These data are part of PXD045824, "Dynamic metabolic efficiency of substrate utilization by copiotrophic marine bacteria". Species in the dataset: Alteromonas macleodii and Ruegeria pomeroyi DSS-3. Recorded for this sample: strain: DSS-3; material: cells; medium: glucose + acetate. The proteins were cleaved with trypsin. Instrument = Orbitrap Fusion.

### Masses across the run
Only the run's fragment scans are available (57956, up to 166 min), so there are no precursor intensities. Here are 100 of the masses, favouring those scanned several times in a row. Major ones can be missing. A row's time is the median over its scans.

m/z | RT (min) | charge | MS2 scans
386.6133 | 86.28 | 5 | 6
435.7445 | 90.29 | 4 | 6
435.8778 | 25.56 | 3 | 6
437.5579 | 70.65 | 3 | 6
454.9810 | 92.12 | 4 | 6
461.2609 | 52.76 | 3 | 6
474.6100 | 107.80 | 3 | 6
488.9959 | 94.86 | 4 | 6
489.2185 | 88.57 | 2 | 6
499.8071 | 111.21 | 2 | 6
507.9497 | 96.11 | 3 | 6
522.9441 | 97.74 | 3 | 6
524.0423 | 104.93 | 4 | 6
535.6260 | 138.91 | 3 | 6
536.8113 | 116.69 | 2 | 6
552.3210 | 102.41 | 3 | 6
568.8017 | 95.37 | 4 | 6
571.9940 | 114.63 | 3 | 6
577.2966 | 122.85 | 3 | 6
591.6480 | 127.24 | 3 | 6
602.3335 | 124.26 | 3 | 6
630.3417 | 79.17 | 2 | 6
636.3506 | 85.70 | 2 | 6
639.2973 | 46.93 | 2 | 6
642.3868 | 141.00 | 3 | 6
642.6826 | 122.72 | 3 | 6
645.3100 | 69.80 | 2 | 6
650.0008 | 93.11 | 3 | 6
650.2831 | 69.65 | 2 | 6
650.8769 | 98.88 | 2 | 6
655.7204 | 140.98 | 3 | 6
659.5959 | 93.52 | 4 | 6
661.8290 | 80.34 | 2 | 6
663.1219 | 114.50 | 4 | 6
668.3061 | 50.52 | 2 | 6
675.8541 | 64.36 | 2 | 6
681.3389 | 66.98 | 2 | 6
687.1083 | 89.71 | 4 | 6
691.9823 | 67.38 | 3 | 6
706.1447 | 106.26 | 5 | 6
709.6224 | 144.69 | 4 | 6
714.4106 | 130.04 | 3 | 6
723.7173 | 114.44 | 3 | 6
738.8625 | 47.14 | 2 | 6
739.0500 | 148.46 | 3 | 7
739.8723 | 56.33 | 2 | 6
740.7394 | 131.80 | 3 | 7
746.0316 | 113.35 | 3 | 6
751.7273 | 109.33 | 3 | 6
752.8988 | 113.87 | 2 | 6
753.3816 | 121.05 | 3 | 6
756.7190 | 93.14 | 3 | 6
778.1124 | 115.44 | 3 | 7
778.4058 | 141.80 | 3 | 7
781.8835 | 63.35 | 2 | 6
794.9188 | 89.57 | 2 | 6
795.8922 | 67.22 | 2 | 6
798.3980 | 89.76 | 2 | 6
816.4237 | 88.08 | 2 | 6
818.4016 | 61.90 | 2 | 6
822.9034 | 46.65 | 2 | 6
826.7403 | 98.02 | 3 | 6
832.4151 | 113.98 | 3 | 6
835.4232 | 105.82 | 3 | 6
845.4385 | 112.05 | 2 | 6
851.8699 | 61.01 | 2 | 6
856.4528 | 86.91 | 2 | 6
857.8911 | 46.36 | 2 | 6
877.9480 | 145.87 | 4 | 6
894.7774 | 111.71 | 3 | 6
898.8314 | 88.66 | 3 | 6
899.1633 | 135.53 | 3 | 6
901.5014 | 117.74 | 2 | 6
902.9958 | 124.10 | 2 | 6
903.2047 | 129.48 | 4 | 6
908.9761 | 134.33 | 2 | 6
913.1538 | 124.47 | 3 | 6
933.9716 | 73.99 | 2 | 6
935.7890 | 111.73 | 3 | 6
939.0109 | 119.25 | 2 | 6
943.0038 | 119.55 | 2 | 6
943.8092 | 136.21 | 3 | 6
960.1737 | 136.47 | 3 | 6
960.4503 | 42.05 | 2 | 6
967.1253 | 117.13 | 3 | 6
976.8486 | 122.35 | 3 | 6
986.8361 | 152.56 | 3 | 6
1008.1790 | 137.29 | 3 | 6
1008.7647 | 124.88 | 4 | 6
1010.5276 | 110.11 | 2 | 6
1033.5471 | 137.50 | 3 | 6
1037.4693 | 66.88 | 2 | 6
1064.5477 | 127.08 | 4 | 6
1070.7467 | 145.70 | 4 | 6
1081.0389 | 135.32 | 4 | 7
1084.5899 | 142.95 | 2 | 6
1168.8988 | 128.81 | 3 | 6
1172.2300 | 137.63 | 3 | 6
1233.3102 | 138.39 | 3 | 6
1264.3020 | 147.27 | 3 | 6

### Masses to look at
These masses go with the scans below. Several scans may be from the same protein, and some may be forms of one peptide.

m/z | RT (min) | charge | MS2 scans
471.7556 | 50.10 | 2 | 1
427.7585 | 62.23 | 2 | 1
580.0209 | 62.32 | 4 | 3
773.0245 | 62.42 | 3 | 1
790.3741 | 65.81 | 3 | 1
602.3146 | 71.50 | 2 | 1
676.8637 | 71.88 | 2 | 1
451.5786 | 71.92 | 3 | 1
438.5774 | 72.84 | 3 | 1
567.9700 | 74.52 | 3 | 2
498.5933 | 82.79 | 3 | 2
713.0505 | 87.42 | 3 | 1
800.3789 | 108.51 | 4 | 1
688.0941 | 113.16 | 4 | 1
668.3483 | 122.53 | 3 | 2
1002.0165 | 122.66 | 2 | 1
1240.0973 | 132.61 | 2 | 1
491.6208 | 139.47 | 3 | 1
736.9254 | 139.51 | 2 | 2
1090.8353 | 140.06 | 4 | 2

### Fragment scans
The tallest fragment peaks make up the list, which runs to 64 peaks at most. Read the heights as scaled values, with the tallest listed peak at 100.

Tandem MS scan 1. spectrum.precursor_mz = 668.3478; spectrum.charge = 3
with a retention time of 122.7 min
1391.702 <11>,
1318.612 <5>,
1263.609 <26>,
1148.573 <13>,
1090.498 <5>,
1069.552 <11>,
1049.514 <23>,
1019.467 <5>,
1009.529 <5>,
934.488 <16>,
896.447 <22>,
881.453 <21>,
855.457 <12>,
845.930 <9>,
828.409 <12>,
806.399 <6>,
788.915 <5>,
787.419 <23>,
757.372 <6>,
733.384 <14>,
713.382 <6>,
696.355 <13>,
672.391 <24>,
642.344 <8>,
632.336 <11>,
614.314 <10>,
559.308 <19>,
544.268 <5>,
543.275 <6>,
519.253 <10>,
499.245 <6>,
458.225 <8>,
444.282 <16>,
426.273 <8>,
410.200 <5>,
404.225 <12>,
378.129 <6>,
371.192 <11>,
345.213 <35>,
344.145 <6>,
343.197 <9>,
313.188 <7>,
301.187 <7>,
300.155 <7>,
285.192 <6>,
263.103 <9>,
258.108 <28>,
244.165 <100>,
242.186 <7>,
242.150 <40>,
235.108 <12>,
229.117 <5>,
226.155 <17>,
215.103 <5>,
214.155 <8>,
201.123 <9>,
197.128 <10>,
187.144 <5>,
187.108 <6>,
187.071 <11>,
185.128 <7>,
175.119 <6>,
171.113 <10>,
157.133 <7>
Assignment: AGIADALKDVDFDLDVTPK [very high]
Peak annotations:
- internal-IA-CO, 157.133
- internal-GI, 171.113
- internal-IA, 185.128
- internal-AD, 187.071
- internal-DV-CO, 187.108
- internal-VT, 201.123
- a3, 214.155
- internal-DV, 215.103
- y2-H2O, 226.155
- internal-DL, 229.117
- internal-DF-CO, 235.108
- b3, 242.150
- internal-LK, 242.186
- y2, 244.165
- internal-ADA, 258.108
- internal-DF, 263.103
- a4, 285.192
- internal-IAD, 300.155
- b4, 313.188
- internal-KDV, 343.197
- internal-DLD, 344.145
- y3, 345.213
- internal-IADA, 371.192
- internal-DFD, 378.129
- b5-H2O, 410.200
- y4-H2O, 426.273
- y4, 444.282
- internal-KDVD, 458.225
- b6, 499.245
- y5, 559.308
- y6, 672.391
- y12^2, 696.355
- y7, 787.419
- y15^2, 845.930
- b9, 855.457
- y16^2, 881.453
- y8, 934.488
- y9, 1049.514
- b11, 1069.552
- y10, 1148.573
- y11, 1263.609
- y12, 1391.702
Probably mixed in: ITADPVVAGGLIYTLDSAAR (3+, m/z 668.36): y1 175.119, y4 404.225, y5 519.253, y6 632.336, y7 733.384, y8 896.447, y9 1009.529

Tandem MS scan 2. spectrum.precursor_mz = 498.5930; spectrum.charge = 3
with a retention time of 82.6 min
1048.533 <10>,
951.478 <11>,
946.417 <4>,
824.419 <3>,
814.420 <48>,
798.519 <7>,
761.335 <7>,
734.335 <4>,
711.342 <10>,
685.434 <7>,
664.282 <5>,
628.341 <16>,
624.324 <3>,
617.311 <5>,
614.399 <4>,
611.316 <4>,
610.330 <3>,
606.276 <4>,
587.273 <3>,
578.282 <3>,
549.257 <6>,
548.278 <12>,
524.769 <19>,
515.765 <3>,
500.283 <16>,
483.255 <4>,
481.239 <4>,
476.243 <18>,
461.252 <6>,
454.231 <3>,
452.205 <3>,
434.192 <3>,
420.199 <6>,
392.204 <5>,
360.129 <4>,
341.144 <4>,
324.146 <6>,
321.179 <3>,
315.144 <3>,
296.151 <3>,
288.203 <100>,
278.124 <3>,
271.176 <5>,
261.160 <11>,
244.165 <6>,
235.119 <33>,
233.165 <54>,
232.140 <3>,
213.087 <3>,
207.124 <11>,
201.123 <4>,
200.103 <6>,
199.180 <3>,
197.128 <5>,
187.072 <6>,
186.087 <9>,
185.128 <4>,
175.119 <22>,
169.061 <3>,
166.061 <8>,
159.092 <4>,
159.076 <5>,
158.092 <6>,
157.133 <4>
Assignment: FLANPHWQPDLR [very high]
Peak annotations:
- internal-LA-CO, 157.133
- y1-NH3, 158.092
- imm W, 159.092
- y1, 175.119
- internal-LA, 185.128
- internal-AN, 186.087
- internal-PH-CO, 207.124
- internal-PD, 213.087
- a2, 233.165
- internal-PH, 235.119
- b2, 261.160
- y2-NH3, 271.176
- y2, 288.203
- internal-HW-CO, 296.151
- internal-WQ, 315.144
- internal-HW, 324.146
- internal-QPD, 341.144
- internal-ANPH, 420.199
- internal-HWQ, 452.205
- internal-QPDL, 454.231
- y7^2, 476.243
- y4-NH3, 483.255
- y4, 500.283
- y8-H2O^2, 515.765
- y8^2, 524.769
- internal-PHWQ, 549.257
- y5-H2O, 610.330
- y5-NH3, 611.316
- y10^2, 617.311
- y5, 628.341
- internal-PHWQPD, 761.335
- y6, 814.420
- y7, 951.478
- y8, 1048.533

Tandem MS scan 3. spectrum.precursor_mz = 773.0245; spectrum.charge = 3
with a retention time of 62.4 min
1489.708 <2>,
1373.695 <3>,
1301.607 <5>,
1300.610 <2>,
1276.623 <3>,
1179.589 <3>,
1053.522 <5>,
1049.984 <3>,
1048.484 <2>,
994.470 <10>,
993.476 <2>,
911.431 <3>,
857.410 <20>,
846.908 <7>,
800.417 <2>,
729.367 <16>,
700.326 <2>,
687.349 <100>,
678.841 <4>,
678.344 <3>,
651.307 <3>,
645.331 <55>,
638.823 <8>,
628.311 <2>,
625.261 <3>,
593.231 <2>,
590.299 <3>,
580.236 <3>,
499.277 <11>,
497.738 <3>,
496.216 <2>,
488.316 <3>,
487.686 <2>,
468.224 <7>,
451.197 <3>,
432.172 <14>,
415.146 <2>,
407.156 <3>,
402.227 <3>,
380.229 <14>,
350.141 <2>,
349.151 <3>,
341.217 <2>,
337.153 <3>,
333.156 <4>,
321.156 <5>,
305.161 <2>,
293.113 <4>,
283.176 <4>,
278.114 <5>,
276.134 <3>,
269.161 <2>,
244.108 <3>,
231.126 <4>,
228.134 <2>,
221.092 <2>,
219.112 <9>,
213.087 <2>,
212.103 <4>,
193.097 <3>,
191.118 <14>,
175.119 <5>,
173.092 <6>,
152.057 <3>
Assignment: FAGGYEFGDPPGKHPDPSGQTR [very high]
Peak annotations:
- y1, 175.119
- a2, 191.118
- internal-GY-CO, 193.097
- internal-DP, 213.087
- b2, 219.112
- internal-GY, 221.092
- y4^2, 231.126
- b3, 276.134
- internal-GGY, 278.114
- internal-PGK, 283.176
- internal-YE, 293.113
- a4, 305.161
- b4, 333.156
- internal-AGGY, 349.151
- internal-PPGK, 380.229
- internal-GGYE, 407.156
- a5, 468.224
- b5, 496.216
- y9^2, 497.738
- y11^2, 590.299
- b6, 625.261
- y6-NH3, 628.311
- y12^2, 638.823
- y6, 645.331
- y13-H2O^2, 678.344
- y13-NH3^2, 678.841
- y13^2, 687.349
- y20^3, 700.326
- y16^2, 846.908
- y8, 857.410
- y17^2, 911.431
- y9, 994.470
- y20^2, 1049.984
- y11, 1179.589
- y13, 1373.695

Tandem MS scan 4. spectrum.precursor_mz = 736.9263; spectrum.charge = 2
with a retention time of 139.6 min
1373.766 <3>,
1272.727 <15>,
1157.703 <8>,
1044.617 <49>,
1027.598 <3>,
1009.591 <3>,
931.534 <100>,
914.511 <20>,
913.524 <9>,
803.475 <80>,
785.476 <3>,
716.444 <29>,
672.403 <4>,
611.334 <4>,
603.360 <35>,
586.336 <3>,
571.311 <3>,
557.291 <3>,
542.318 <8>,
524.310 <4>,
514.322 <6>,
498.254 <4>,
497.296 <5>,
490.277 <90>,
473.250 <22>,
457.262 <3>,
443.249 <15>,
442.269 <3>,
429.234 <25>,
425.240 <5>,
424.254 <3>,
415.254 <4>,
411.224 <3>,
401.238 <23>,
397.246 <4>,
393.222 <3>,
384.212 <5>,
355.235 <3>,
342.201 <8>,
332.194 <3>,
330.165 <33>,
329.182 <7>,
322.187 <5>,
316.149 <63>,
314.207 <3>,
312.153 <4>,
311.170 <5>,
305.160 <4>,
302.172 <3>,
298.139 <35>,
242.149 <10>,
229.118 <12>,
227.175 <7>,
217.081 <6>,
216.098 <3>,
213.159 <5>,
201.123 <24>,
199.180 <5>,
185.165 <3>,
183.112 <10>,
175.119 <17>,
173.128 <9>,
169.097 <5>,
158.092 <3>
Assignment: VTDLLQSLLPAFR [very high]
Peak annotations:
- y1-NH3, 158.092
- internal-PA, 169.097
- a2, 173.128
- y1, 175.119
- b2-H2O, 183.112
- internal-LL-CO, 199.180
- b2, 201.123
- internal-QS, 216.098
- internal-TD, 217.081
- internal-LL, 227.175
- internal-DL, 229.118
- internal-LQ, 242.149
- b3-H2O, 298.139
- y2-NH3, 305.160
- internal-LQS-H2O, 311.170
- internal-TDL-H2O, 312.153
- internal-SLL, 314.207
- b3, 316.149
- y2, 322.187
- internal-LQS, 329.182
- internal-TDL, 330.165
- internal-DLL, 342.201
- internal-LLQ, 355.235
- y3, 393.222
- a4, 401.238
- b4-H2O, 411.224
- b4, 429.234
- internal-TDLL, 443.249
- y8-H2O^2, 457.262
- y4-NH3, 473.250
- y4, 490.277
- a5, 514.322
- b5-H2O, 524.310
- b5, 542.318
- y5-NH3, 586.336
- y5, 603.360
- y6, 716.444
- y7, 803.475
- y8-H2O, 913.524
- y8-NH3, 914.511
- y8, 931.534
- y9-NH3, 1027.598
- y9, 1044.617
- y10, 1157.703
- y11, 1272.727
- y12, 1373.766

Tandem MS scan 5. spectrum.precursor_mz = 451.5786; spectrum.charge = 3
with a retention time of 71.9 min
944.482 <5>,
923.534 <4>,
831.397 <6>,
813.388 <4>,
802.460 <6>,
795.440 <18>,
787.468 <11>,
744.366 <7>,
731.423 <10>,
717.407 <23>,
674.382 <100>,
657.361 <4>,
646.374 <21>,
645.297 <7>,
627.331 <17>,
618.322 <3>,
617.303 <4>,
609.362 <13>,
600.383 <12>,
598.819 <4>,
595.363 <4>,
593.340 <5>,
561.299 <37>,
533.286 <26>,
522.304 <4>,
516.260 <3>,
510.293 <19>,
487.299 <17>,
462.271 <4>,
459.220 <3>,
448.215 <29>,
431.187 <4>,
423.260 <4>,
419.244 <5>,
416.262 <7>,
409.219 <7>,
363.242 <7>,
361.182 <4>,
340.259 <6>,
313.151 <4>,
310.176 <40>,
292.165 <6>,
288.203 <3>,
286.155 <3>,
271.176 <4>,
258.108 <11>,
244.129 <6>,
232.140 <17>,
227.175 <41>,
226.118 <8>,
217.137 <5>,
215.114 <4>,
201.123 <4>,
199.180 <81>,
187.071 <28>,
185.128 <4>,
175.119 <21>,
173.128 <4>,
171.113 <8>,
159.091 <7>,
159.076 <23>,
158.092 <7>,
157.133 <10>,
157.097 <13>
Assignment: VGASDKWVSIYK [very high]
Peak annotations:
- b2, 157.097
- imm W, 159.091
- y2-H2O, 292.165
- y2, 310.176
- y3, 423.260
- y7^2, 462.271
- y4, 510.293
- y10^2, 598.819
- y5, 609.362
- y11-H2O^2, 618.322
- y11^2, 627.331
- b7, 744.366
- y6, 795.440
- y7, 923.534
Probably mixed in: IILLSEGR (2+, m/z 450.78): y1 175.119, b2 227.175, y2 232.140, b3 340.259, y3 361.182, y4 448.215, y5 561.299, y6 674.382, y7 787.468

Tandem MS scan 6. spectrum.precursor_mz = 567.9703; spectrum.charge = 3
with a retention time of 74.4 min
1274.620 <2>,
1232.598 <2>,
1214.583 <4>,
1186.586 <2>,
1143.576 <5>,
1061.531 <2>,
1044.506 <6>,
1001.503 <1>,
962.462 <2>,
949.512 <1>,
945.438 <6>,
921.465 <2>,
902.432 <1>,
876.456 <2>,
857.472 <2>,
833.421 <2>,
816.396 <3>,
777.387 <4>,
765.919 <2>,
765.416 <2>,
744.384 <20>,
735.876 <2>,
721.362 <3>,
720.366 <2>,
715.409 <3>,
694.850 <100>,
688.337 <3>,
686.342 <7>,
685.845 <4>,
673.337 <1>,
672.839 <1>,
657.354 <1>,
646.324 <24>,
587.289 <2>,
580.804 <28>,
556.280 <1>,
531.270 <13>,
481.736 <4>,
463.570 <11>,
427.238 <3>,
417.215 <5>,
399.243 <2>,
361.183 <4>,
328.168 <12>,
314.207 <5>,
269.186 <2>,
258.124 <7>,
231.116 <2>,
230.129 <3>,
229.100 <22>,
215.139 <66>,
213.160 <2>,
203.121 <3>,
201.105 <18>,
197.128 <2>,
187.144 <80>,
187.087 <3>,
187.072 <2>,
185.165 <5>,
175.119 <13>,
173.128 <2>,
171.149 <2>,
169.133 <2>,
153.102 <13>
Assignment: not identified

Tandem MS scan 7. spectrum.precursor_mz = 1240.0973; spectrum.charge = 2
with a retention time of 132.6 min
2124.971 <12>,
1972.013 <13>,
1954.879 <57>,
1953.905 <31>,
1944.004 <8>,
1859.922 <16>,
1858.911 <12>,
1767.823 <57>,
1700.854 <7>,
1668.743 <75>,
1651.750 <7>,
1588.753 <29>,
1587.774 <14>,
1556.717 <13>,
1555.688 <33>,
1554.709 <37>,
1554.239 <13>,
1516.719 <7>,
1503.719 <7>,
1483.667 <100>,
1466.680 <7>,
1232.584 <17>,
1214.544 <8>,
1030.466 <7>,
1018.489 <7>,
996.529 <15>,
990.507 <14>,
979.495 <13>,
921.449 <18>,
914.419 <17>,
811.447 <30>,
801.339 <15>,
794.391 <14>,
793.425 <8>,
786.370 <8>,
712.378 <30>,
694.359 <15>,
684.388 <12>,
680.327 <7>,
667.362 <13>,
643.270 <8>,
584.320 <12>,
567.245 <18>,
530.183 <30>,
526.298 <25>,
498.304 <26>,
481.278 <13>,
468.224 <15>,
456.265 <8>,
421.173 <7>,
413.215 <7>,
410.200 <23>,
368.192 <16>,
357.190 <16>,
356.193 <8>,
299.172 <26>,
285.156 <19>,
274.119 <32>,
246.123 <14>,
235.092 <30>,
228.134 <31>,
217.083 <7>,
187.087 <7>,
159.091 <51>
Assignment: none found

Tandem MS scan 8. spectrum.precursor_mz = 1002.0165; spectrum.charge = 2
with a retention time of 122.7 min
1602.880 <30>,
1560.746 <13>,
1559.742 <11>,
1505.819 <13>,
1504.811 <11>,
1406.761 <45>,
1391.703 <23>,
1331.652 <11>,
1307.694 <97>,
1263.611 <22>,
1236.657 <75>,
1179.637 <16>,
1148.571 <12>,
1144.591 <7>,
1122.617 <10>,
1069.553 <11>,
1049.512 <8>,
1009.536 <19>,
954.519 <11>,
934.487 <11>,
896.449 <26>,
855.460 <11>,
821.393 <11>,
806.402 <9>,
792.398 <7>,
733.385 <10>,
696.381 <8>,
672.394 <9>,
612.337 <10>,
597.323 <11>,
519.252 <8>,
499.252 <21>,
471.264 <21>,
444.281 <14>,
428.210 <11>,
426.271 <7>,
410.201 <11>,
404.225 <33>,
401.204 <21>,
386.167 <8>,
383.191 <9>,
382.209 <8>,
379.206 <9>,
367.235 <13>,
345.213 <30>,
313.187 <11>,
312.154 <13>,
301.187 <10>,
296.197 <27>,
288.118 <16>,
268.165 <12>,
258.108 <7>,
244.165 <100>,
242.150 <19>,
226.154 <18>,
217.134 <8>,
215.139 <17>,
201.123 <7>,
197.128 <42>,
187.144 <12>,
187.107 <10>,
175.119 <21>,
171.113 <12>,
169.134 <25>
Same neutral mass as scan 1, in a different charge state and at about the same time. The peaks in common include scan 1's y3, y4, y6, y8, y9, y10, y11 and y12.
Assignment: AGIADALKDVDFDLDVTPK [very high]
Peak annotations:
- y2-H2O, 226.154
- b3, 242.150
- y2, 244.165
- internal-ADA, 258.108
- b4, 313.187
- y3, 345.213
- b5-H2O, 410.201
- y4-H2O, 426.271
- b5, 428.210
- y4, 444.281
- b6, 499.252
- b7, 612.337
- y6, 672.394
- b16-NH3^2, 821.393
- b9, 855.460
- y8, 934.487
- b10, 954.519
- y9, 1049.512
- b11, 1069.553
- y10, 1148.571
- y11, 1263.611
- b13, 1331.652
- y12, 1391.703
- b15, 1559.742
- b15 M+1, 1560.746
Probably mixed in: ITADPVVAGGLIYTLDSAAR (2+, m/z 1002.04): y1 175.119, b2 215.139, b4 401.204, y4 404.225, y5 519.252, b6 597.323, y7 733.385, y8 896.449, y9 1009.536, y10 1122.617, y11 1179.637, y12 1236.657, y13 1307.694, y14 1406.761, y16 1602.880

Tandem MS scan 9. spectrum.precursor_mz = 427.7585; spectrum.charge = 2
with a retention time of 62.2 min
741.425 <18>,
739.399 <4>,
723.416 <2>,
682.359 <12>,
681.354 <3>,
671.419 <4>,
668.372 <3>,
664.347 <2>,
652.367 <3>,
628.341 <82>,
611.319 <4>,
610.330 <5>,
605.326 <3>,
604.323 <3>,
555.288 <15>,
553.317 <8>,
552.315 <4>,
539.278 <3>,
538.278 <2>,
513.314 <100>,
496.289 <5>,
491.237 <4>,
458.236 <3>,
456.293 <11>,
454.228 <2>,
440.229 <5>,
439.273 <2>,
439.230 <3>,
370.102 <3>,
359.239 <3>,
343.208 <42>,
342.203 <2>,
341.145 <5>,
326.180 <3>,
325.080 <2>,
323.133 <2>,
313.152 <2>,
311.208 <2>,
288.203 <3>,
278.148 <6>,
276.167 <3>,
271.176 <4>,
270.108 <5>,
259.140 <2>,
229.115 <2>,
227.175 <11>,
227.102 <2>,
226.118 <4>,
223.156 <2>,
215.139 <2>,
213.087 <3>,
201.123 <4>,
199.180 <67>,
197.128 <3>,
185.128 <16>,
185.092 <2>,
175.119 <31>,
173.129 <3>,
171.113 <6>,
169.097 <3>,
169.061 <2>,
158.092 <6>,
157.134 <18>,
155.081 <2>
Assignment: LLDGPALR [very high]
Peak annotations:
- internal-GP, 155.081
- internal-AL-CO, 157.134
- y1-NH3, 158.092
- internal-PA, 169.097
- y1, 175.119
- internal-AL, 185.128
- a2, 199.180
- internal-GPA, 226.118
- b2, 227.175
- internal-DGP, 270.108
- y2-NH3, 271.176
- y2, 288.203
- internal-DGPA, 341.145
- b3, 342.203
- y3, 359.239
- y4, 456.293
- y5-NH3, 496.289
- y5, 513.314
- y6-H2O, 610.330
- y6-NH3, 611.319
- y6, 628.341
- y7-H2O, 723.416
- y7, 741.425

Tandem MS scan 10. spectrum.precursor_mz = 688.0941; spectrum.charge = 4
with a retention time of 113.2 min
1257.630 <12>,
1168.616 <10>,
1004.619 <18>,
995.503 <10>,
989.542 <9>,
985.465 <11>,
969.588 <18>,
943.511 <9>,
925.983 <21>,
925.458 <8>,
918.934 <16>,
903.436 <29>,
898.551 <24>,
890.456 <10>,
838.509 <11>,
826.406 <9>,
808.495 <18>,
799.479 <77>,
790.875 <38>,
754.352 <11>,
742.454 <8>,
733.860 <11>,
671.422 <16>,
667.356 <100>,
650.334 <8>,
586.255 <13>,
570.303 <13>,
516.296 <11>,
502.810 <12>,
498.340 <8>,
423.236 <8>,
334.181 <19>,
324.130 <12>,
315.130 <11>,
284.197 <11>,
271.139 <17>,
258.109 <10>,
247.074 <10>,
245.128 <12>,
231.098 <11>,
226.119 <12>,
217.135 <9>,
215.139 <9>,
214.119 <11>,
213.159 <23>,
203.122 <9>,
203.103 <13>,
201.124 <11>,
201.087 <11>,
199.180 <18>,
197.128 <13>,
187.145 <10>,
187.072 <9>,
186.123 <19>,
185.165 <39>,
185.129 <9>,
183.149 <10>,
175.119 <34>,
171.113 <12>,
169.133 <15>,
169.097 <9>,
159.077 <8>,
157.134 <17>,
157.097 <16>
Assignment: AADGRDPAVAAYVHADPQYLPFFTR isolated at M+1 [very high]
Peak annotations:
- y1, 175.119
- b3, 258.109
- b4, 315.130
- internal-HAD, 324.130
- y5^2, 334.181
- y3, 423.236
- y4, 570.303
- b6, 586.255
- y5-NH3, 650.334
- y5, 667.356
- b8, 754.352
- b16^2, 790.875
- b18^2, 903.436
- y7, 943.511
- b11, 995.503
- y9, 1168.616
- b13, 1257.630

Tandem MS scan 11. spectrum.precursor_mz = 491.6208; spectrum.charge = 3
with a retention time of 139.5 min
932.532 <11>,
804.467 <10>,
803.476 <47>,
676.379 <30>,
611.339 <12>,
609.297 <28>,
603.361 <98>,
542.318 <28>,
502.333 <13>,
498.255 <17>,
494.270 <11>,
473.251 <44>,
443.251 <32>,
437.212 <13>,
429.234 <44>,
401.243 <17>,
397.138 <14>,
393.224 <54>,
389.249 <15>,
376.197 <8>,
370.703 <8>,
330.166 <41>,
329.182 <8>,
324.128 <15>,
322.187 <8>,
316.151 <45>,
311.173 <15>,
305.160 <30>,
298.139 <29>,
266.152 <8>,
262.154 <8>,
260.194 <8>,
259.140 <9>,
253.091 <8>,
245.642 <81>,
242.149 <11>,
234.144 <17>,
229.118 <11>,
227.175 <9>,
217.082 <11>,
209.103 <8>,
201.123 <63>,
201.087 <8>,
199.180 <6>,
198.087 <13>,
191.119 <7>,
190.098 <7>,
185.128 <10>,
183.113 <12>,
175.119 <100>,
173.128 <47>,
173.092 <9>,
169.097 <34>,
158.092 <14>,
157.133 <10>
The same neutral mass as scan 4, in a different charge state and at about the same time. Recurring here: that scan's b3, b4, b5, y1, y2, y3, y5 and y7.
Assignment: VTDLLQSLLPAFR [very high]
Peak annotations:
- y1-NH3, 158.092
- internal-PA, 169.097
- a2, 173.128
- y1, 175.119
- b2-H2O, 183.113
- internal-LL-CO, 199.180
- b2, 201.123
- internal-TD, 217.082
- internal-LL, 227.175
- internal-DL, 229.118
- internal-LQ, 242.149
- y4^2, 245.642
- b3-H2O, 298.139
- y2-NH3, 305.160
- internal-LQS-H2O, 311.173
- b3, 316.151
- y2, 322.187
- internal-LQS, 329.182
- internal-TDL, 330.166
- y3-NH3, 376.197
- y3, 393.224
- b4, 429.234
- internal-TDLL, 443.251
- y4-NH3, 473.251
- b5, 542.318
- y5, 603.361
- y7, 803.476

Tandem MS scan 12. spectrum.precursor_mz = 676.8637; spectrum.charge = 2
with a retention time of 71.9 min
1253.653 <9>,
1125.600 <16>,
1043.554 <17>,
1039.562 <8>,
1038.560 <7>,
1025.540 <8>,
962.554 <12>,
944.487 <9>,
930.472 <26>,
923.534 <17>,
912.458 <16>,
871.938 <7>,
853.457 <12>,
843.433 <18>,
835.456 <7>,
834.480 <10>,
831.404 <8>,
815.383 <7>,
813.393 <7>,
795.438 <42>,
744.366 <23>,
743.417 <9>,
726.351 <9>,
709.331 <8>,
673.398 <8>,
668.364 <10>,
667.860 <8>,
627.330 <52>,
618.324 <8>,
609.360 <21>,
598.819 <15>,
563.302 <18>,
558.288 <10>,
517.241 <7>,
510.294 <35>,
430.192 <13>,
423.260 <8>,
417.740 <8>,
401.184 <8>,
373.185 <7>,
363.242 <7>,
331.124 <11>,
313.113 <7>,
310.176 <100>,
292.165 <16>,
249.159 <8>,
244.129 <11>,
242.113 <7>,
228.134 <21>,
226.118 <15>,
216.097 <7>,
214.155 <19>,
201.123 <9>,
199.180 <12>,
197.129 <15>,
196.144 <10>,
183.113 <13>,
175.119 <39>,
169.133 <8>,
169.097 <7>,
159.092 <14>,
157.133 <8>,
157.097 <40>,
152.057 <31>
The same neutral mass as scan 5, in a different charge state and at about the same time. Shared peaks include that scan's y2, y3, y4, y5, y6, y7, y10^2 and y11^2.
Assignment: VGASDKWVSIYK [very high]
Peak annotations:
- b2, 157.097
- imm W, 159.092
- internal-SI-H2O, 183.113
- internal-SI, 201.123
- internal-GAS, 216.097
- b3, 228.134
- internal-DK, 244.129
- y2-H2O, 292.165
- y2, 310.176
- internal-GASD, 331.124
- internal-WVS, 373.185
- y3, 423.260
- b5, 430.192
- y4, 510.294
- internal-SDKW, 517.241
- b6, 558.288
- y9^2, 563.302
- y10^2, 598.819
- y5, 609.360
- y11-H2O^2, 618.324
- y11^2, 627.330
- parent-H2O^2, 667.860
- parent-H2O^2 M+1, 668.364
- b7-H2O, 726.351
- b7, 744.366
- y6, 795.438
- b8, 843.433
- b9-H2O, 912.458
- y7, 923.534
- b9, 930.472
- b10-H2O, 1025.540
- y8, 1038.560
- y8 M+1, 1039.562
- b10, 1043.554
- y9, 1125.600
- y11, 1253.653

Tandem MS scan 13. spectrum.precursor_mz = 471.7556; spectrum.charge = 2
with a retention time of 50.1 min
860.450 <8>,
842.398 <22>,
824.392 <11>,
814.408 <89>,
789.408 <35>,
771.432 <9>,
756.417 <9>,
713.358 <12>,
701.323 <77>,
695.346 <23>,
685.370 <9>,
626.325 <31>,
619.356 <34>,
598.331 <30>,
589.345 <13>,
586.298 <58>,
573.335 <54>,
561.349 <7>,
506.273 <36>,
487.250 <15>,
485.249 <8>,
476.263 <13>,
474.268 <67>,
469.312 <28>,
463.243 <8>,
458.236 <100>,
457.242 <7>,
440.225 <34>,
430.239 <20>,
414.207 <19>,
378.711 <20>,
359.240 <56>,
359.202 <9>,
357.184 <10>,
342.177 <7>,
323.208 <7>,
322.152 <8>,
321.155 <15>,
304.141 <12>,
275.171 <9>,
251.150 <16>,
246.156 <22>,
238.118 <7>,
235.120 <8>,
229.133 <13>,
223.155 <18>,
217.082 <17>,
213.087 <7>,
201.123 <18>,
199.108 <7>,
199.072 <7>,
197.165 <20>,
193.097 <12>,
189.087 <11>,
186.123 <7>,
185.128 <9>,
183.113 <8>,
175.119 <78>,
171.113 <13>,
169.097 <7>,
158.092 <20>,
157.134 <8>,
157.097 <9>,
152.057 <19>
Assignment: KLDTFYR [very high]
Peak annotations:
- y1-NH3, 158.092
- y1, 175.119
- y2-NH3, 321.155
- parent-NH3^2, 463.243
- y3, 485.249
- y4, 586.298
- y5, 701.323
- y6, 814.408

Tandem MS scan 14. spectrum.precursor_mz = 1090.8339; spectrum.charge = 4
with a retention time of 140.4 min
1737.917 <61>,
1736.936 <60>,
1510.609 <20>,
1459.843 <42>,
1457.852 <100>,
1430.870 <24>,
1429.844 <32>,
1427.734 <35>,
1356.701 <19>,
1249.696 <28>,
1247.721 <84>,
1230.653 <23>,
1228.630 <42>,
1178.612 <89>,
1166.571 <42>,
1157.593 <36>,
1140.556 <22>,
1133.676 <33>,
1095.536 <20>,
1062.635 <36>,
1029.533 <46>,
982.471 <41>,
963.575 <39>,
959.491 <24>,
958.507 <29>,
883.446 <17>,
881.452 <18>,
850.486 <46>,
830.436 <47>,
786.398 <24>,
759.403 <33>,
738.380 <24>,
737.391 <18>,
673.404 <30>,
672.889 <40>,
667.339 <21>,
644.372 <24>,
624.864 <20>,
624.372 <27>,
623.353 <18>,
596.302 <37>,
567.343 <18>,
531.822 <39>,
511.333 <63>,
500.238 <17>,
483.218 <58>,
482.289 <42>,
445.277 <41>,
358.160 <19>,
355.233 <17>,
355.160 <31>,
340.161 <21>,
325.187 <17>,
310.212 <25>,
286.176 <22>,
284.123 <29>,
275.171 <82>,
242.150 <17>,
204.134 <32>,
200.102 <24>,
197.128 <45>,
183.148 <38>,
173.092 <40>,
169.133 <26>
Assignment: not identified

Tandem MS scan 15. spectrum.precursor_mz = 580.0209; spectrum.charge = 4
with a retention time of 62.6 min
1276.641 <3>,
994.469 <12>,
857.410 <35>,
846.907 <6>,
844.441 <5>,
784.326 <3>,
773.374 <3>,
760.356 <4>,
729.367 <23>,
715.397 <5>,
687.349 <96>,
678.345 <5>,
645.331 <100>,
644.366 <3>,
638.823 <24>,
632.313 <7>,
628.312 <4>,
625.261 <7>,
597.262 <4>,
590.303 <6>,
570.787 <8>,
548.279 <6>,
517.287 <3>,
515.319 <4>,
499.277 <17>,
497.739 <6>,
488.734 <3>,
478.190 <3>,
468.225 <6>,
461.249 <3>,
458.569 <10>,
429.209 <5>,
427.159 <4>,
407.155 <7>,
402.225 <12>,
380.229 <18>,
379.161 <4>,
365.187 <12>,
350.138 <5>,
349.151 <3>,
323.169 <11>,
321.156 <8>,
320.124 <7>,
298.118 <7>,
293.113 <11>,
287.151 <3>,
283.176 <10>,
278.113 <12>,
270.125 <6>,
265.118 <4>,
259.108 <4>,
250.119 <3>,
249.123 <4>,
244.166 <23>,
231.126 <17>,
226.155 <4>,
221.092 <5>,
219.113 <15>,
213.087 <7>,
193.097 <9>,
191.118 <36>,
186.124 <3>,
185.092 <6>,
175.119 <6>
Same neutral mass as scan 3, at another charge and at about the same time. Recurring here: scan 3's y6, y8, y9, y9^2, y11^2, y12^2, y13^2 and y16^2.
Assignment: FAGGYEFGDPPGKHPDPSGQTR [very high]
Peak annotations:
- y1, 175.119
- internal-PS, 185.092
- internal-GK, 186.124
- a2, 191.118
- internal-GY-CO, 193.097
- internal-DP, 213.087
- b2, 219.113
- internal-GY, 221.092
- y4^2, 231.126
- internal-YE-CO, 265.118
- internal-GGY, 278.113
- internal-PGK, 283.176
- internal-YE, 293.113
- internal-FGD, 320.124
- y6^2, 323.169
- internal-AGGY, 349.151
- internal-PPGK, 380.229
- internal-GGYE, 407.155
- y8^2, 429.209
- y13^3, 458.569
- y4, 461.249
- y9-H2O^2, 488.734
- y9^2, 497.739
- internal-PPGKH, 517.287
- y5, 548.279
- y11^2, 590.303
- a6, 597.262
- b6, 625.261
- internal-PGKHPD, 632.313
- y12^2, 638.823
- y6, 645.331
- y13-H2O^2, 678.345
- y13^2, 687.349
- y7, 760.356
- y15^2, 773.374
- y16^2, 846.907
- y8, 857.410
- y9, 994.469
- y12, 1276.641

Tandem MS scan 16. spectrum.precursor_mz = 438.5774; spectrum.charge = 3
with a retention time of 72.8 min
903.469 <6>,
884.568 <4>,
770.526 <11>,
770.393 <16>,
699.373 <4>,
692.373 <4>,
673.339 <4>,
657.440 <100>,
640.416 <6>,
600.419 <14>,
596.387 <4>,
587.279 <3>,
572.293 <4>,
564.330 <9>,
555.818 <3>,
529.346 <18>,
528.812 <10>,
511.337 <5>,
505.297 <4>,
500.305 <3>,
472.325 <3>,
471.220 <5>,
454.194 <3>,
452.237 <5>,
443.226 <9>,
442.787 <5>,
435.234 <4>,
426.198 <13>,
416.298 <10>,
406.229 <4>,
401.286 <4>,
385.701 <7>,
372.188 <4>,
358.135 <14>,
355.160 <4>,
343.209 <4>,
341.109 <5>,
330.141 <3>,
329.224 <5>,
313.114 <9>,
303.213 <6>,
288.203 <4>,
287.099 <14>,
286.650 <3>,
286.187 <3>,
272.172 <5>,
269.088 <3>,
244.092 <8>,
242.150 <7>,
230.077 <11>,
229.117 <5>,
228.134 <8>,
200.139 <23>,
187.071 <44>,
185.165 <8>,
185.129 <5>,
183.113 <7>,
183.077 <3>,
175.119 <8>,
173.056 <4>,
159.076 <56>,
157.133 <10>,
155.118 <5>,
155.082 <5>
Assignment: no reliable match

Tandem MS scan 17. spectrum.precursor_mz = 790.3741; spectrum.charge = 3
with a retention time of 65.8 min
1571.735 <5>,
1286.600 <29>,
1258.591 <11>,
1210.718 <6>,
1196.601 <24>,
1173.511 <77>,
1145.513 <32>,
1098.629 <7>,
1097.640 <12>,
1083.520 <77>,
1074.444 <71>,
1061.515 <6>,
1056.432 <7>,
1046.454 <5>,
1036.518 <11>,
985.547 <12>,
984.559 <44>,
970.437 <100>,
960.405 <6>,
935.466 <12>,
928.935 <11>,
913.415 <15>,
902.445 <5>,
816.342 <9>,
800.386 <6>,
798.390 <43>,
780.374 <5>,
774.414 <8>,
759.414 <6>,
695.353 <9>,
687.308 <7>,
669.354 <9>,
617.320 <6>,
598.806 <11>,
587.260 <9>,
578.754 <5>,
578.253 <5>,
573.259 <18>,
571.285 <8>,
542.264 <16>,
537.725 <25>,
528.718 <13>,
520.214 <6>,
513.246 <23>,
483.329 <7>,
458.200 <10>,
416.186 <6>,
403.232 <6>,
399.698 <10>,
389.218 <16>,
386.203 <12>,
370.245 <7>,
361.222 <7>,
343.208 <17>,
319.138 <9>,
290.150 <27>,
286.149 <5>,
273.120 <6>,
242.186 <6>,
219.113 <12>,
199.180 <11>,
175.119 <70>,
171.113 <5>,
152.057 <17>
Assignment: EADRSQEGSGGVILGDERPPHY [very high]
Peak annotations:
- internal-LG, 171.113
- internal-ER, 286.149
- y2, 319.138
- y6^2, 399.698
- internal-GDER, 458.200
- y4, 513.246
- b11-H2O^2, 528.718
- b11^2, 537.725
- y9^2, 542.264
- b12-H2O^2, 578.253
- b12-H2O^2 M+1, 578.754
- b12^2, 587.260
- y10^2, 598.806
- b6, 687.308
- y6-H2O, 780.374
- y6, 798.390
- b7, 816.342
- y7, 913.415
- b18^2, 928.935
- b9, 960.405
- y8, 970.437
- a11, 1046.454
- b11-H2O, 1056.432
- b11, 1074.444
- y9, 1083.520
- a12, 1145.513
- b12, 1173.511
- y10, 1196.601
- b13, 1286.600
- b16, 1571.735

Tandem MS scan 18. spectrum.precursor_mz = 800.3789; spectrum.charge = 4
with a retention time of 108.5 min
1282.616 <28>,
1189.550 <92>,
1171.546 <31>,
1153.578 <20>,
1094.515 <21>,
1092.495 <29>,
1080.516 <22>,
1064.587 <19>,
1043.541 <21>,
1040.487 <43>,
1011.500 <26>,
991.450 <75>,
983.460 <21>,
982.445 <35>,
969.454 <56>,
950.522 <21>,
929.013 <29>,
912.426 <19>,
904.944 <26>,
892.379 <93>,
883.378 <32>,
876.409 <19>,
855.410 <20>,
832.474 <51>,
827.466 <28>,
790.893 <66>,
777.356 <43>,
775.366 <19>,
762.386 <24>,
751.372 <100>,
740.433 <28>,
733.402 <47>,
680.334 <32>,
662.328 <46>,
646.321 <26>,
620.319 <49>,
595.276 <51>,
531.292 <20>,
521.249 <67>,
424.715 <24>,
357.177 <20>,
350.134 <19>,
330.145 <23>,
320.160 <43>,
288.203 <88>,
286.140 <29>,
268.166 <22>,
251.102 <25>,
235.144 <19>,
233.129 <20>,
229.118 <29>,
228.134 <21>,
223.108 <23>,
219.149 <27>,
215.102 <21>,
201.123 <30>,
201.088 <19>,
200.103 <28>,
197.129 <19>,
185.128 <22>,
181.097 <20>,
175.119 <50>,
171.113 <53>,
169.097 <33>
Assignment: ALHATADAPYSYEDIGAAVELAGHEASAGGQR [very high]
Peak annotations:
- y1, 175.119
- b2, 185.128
- internal-GAA, 200.103
- internal-DIG, 286.140
- internal-DIGA, 357.177
- b9^2, 424.715
- y7, 646.321
- b7-H2O, 662.328
- b7, 680.334
- b8, 751.372
- y16^2, 762.386
- y8, 775.366
- y17^2, 790.893
- y19^2, 904.944
- y9, 912.426
- y10, 969.454
- b10, 1011.500
- y11, 1040.487
- b11-H2O, 1080.516
- y22^2, 1094.515
- y12, 1153.578
- y13, 1282.616
Probably mixed in: VGYVDGEYVLNPTVDDMQDLR (3+, m/z 800.05): y2 288.203, b3 320.160, y4 531.292, y6 777.356, b8 883.378, y7 892.379, b9 982.445, y8 991.450, y9 1092.495, y10 1189.550

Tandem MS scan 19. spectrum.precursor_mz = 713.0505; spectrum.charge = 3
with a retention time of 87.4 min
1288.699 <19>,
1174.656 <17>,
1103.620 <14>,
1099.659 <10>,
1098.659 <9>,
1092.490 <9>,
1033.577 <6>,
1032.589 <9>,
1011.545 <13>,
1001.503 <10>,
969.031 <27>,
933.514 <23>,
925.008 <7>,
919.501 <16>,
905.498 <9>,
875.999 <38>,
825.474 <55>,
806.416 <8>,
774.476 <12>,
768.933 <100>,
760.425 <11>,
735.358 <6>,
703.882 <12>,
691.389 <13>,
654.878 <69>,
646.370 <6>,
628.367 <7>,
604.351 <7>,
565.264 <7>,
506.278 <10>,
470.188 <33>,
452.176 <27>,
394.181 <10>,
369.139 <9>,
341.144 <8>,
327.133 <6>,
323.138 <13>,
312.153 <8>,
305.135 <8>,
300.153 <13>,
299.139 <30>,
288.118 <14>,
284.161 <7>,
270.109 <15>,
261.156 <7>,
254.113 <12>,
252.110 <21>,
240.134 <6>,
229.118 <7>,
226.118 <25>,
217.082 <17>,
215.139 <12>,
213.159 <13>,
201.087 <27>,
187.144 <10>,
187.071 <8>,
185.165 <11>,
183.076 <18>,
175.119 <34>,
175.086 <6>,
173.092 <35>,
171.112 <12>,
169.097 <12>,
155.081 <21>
Assignment: EAADTLIDTTALNVHQLRR [high]
Peak annotations:
- a2, 173.092
- y1, 175.119
- b2-H2O, 183.076
- internal-AD, 187.071
- internal-TL-CO, 187.144
- b2, 201.087
- internal-TL, 215.139
- internal-DT, 217.082
- internal-ID, 229.118
- b3-H2O, 254.113
- internal-ADT-H2O, 270.109
- internal-ADT, 288.118
- b4-H2O, 369.139
- b5-H2O, 470.188
- y10^2, 604.351
- y11-NH3^2, 646.370
- y11^2, 654.878
- y12-NH3^2, 703.882
- y13-NH3^2, 760.425
- y13^2, 768.933
- y14^2, 825.474
- y15^2, 875.999
- y7-NH3, 905.498
- y16-NH3^2, 925.008
- y16^2, 933.514
- y17^2, 969.031

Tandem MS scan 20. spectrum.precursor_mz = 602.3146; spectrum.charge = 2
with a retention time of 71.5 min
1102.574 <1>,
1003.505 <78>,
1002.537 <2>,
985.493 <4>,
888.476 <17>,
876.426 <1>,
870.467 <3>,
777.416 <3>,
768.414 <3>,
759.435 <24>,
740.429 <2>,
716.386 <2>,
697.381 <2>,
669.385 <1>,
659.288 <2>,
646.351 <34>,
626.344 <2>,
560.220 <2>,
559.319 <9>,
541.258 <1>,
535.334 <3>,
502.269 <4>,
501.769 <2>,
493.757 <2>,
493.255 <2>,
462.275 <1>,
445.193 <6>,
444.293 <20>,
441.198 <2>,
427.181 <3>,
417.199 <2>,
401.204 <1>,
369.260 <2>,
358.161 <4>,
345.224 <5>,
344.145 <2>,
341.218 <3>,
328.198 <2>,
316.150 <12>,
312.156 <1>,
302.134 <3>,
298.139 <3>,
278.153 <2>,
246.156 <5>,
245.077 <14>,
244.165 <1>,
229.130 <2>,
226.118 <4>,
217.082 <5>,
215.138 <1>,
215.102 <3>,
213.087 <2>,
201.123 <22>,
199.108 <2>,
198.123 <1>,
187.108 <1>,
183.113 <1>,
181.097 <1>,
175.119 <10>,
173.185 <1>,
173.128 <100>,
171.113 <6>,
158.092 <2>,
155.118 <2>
Assignment: TVDELSDVVAR [very high]
Peak annotations:
- y1-NH3, 158.092
- internal-VA, 171.113
- a2, 173.128
- y1, 175.119
- b2-H2O, 183.113
- internal-VD-CO, 187.108
- b2, 201.123
- internal-VD, 215.102
- internal-DE-CO, 217.082
- y2-NH3, 229.130
- internal-DE, 245.077
- y2, 246.156
- b3-H2O, 298.139
- internal-SDV, 302.134
- b3, 316.150
- y3-NH3, 328.198
- internal-VDE, 344.145
- y3, 345.224
- internal-DEL, 358.161
- internal-SDVV, 401.204
- a4, 417.199
- b4-H2O, 427.181
- y4, 444.293
- b4, 445.193
- y9-H2O^2, 493.255
- y9-H2O^2 M+1, 493.757
- y5, 559.319
- y6, 646.351
- y7, 759.435
- y8-H2O, 870.467
- y8, 888.476
- y9-H2O, 985.493
- y9, 1003.505
- y10, 1102.574

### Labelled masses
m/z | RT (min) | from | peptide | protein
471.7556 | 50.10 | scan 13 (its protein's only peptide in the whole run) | KLDTFYR | TIGR01620 family protein (Q5LNR3) (rests on one peptide)
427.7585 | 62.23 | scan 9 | LLDGPALR | SPO0713
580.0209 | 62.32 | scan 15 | FAGGYEFGDPPGKHPDPSGQTR | Uncharacterized protein (V5UYD9)
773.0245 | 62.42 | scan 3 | FAGGYEFGDPPGKHPDPSGQTR | Uncharacterized protein (V5UYD9)
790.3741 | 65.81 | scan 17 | EADRSQEGSGGVILGDERPPHY | SlyX protein, putative (Q5LVN5)
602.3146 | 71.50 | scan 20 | TVDELSDVVAR | SlyX protein, putative (Q5LVN5)
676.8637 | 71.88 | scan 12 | VGASDKWVSIYK | Uncharacterized protein (V5UYD9)
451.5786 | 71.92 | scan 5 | VGASDKWVSIYK | Uncharacterized protein (V5UYD9)
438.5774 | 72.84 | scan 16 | unlabelled | -
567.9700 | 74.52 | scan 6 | unlabelled | -
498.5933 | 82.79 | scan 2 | FLANPHWQPDLR | SPO0713
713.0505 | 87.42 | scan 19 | EAADTLIDTTALNVHQLRR | SPO0713
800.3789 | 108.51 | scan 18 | ALHATADAPYSYEDIGAAVELAGHEASAGGQR | Uncharacterized protein (V5UYD9)
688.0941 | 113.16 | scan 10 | AADGRDPAVAAYVHADPQYLPFFTR isolated at M+1 | SPO0713
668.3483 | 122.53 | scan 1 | AGIADALKDVDFDLDVTPK | Uncharacterized protein (V5UYD9)
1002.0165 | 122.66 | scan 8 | AGIADALKDVDFDLDVTPK | Uncharacterized protein (V5UYD9)
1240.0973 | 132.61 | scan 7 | unlabelled | -
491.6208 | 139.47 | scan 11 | VTDLLQSLLPAFR | SPO0713
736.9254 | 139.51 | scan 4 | VTDLLQSLLPAFR | SPO0713
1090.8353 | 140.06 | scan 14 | unlabelled | -

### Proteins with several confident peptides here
- Scans 1, 3, 5, 8, 12, 15 and 18: 4 peptides of Uncharacterized protein (SPO0628a, V5UYD9). These scans cover residues 53-115 and 170-191 of its 198 residues.
- Scans 2, 4, 9, 10, 11 and 19: 5 peptides of Nucleotide-binding protein SPO0713 (SPO0713, Q5LVI8). These scans cover residues 35-42, 123-141 and 180-229 of its 284 residues.
- Scans 17 and 20: 2 peptides of SlyX protein, putative (SPO0665, Q5LVN5). These scans cover residues 14-24 and 43-64 of its 64 residues.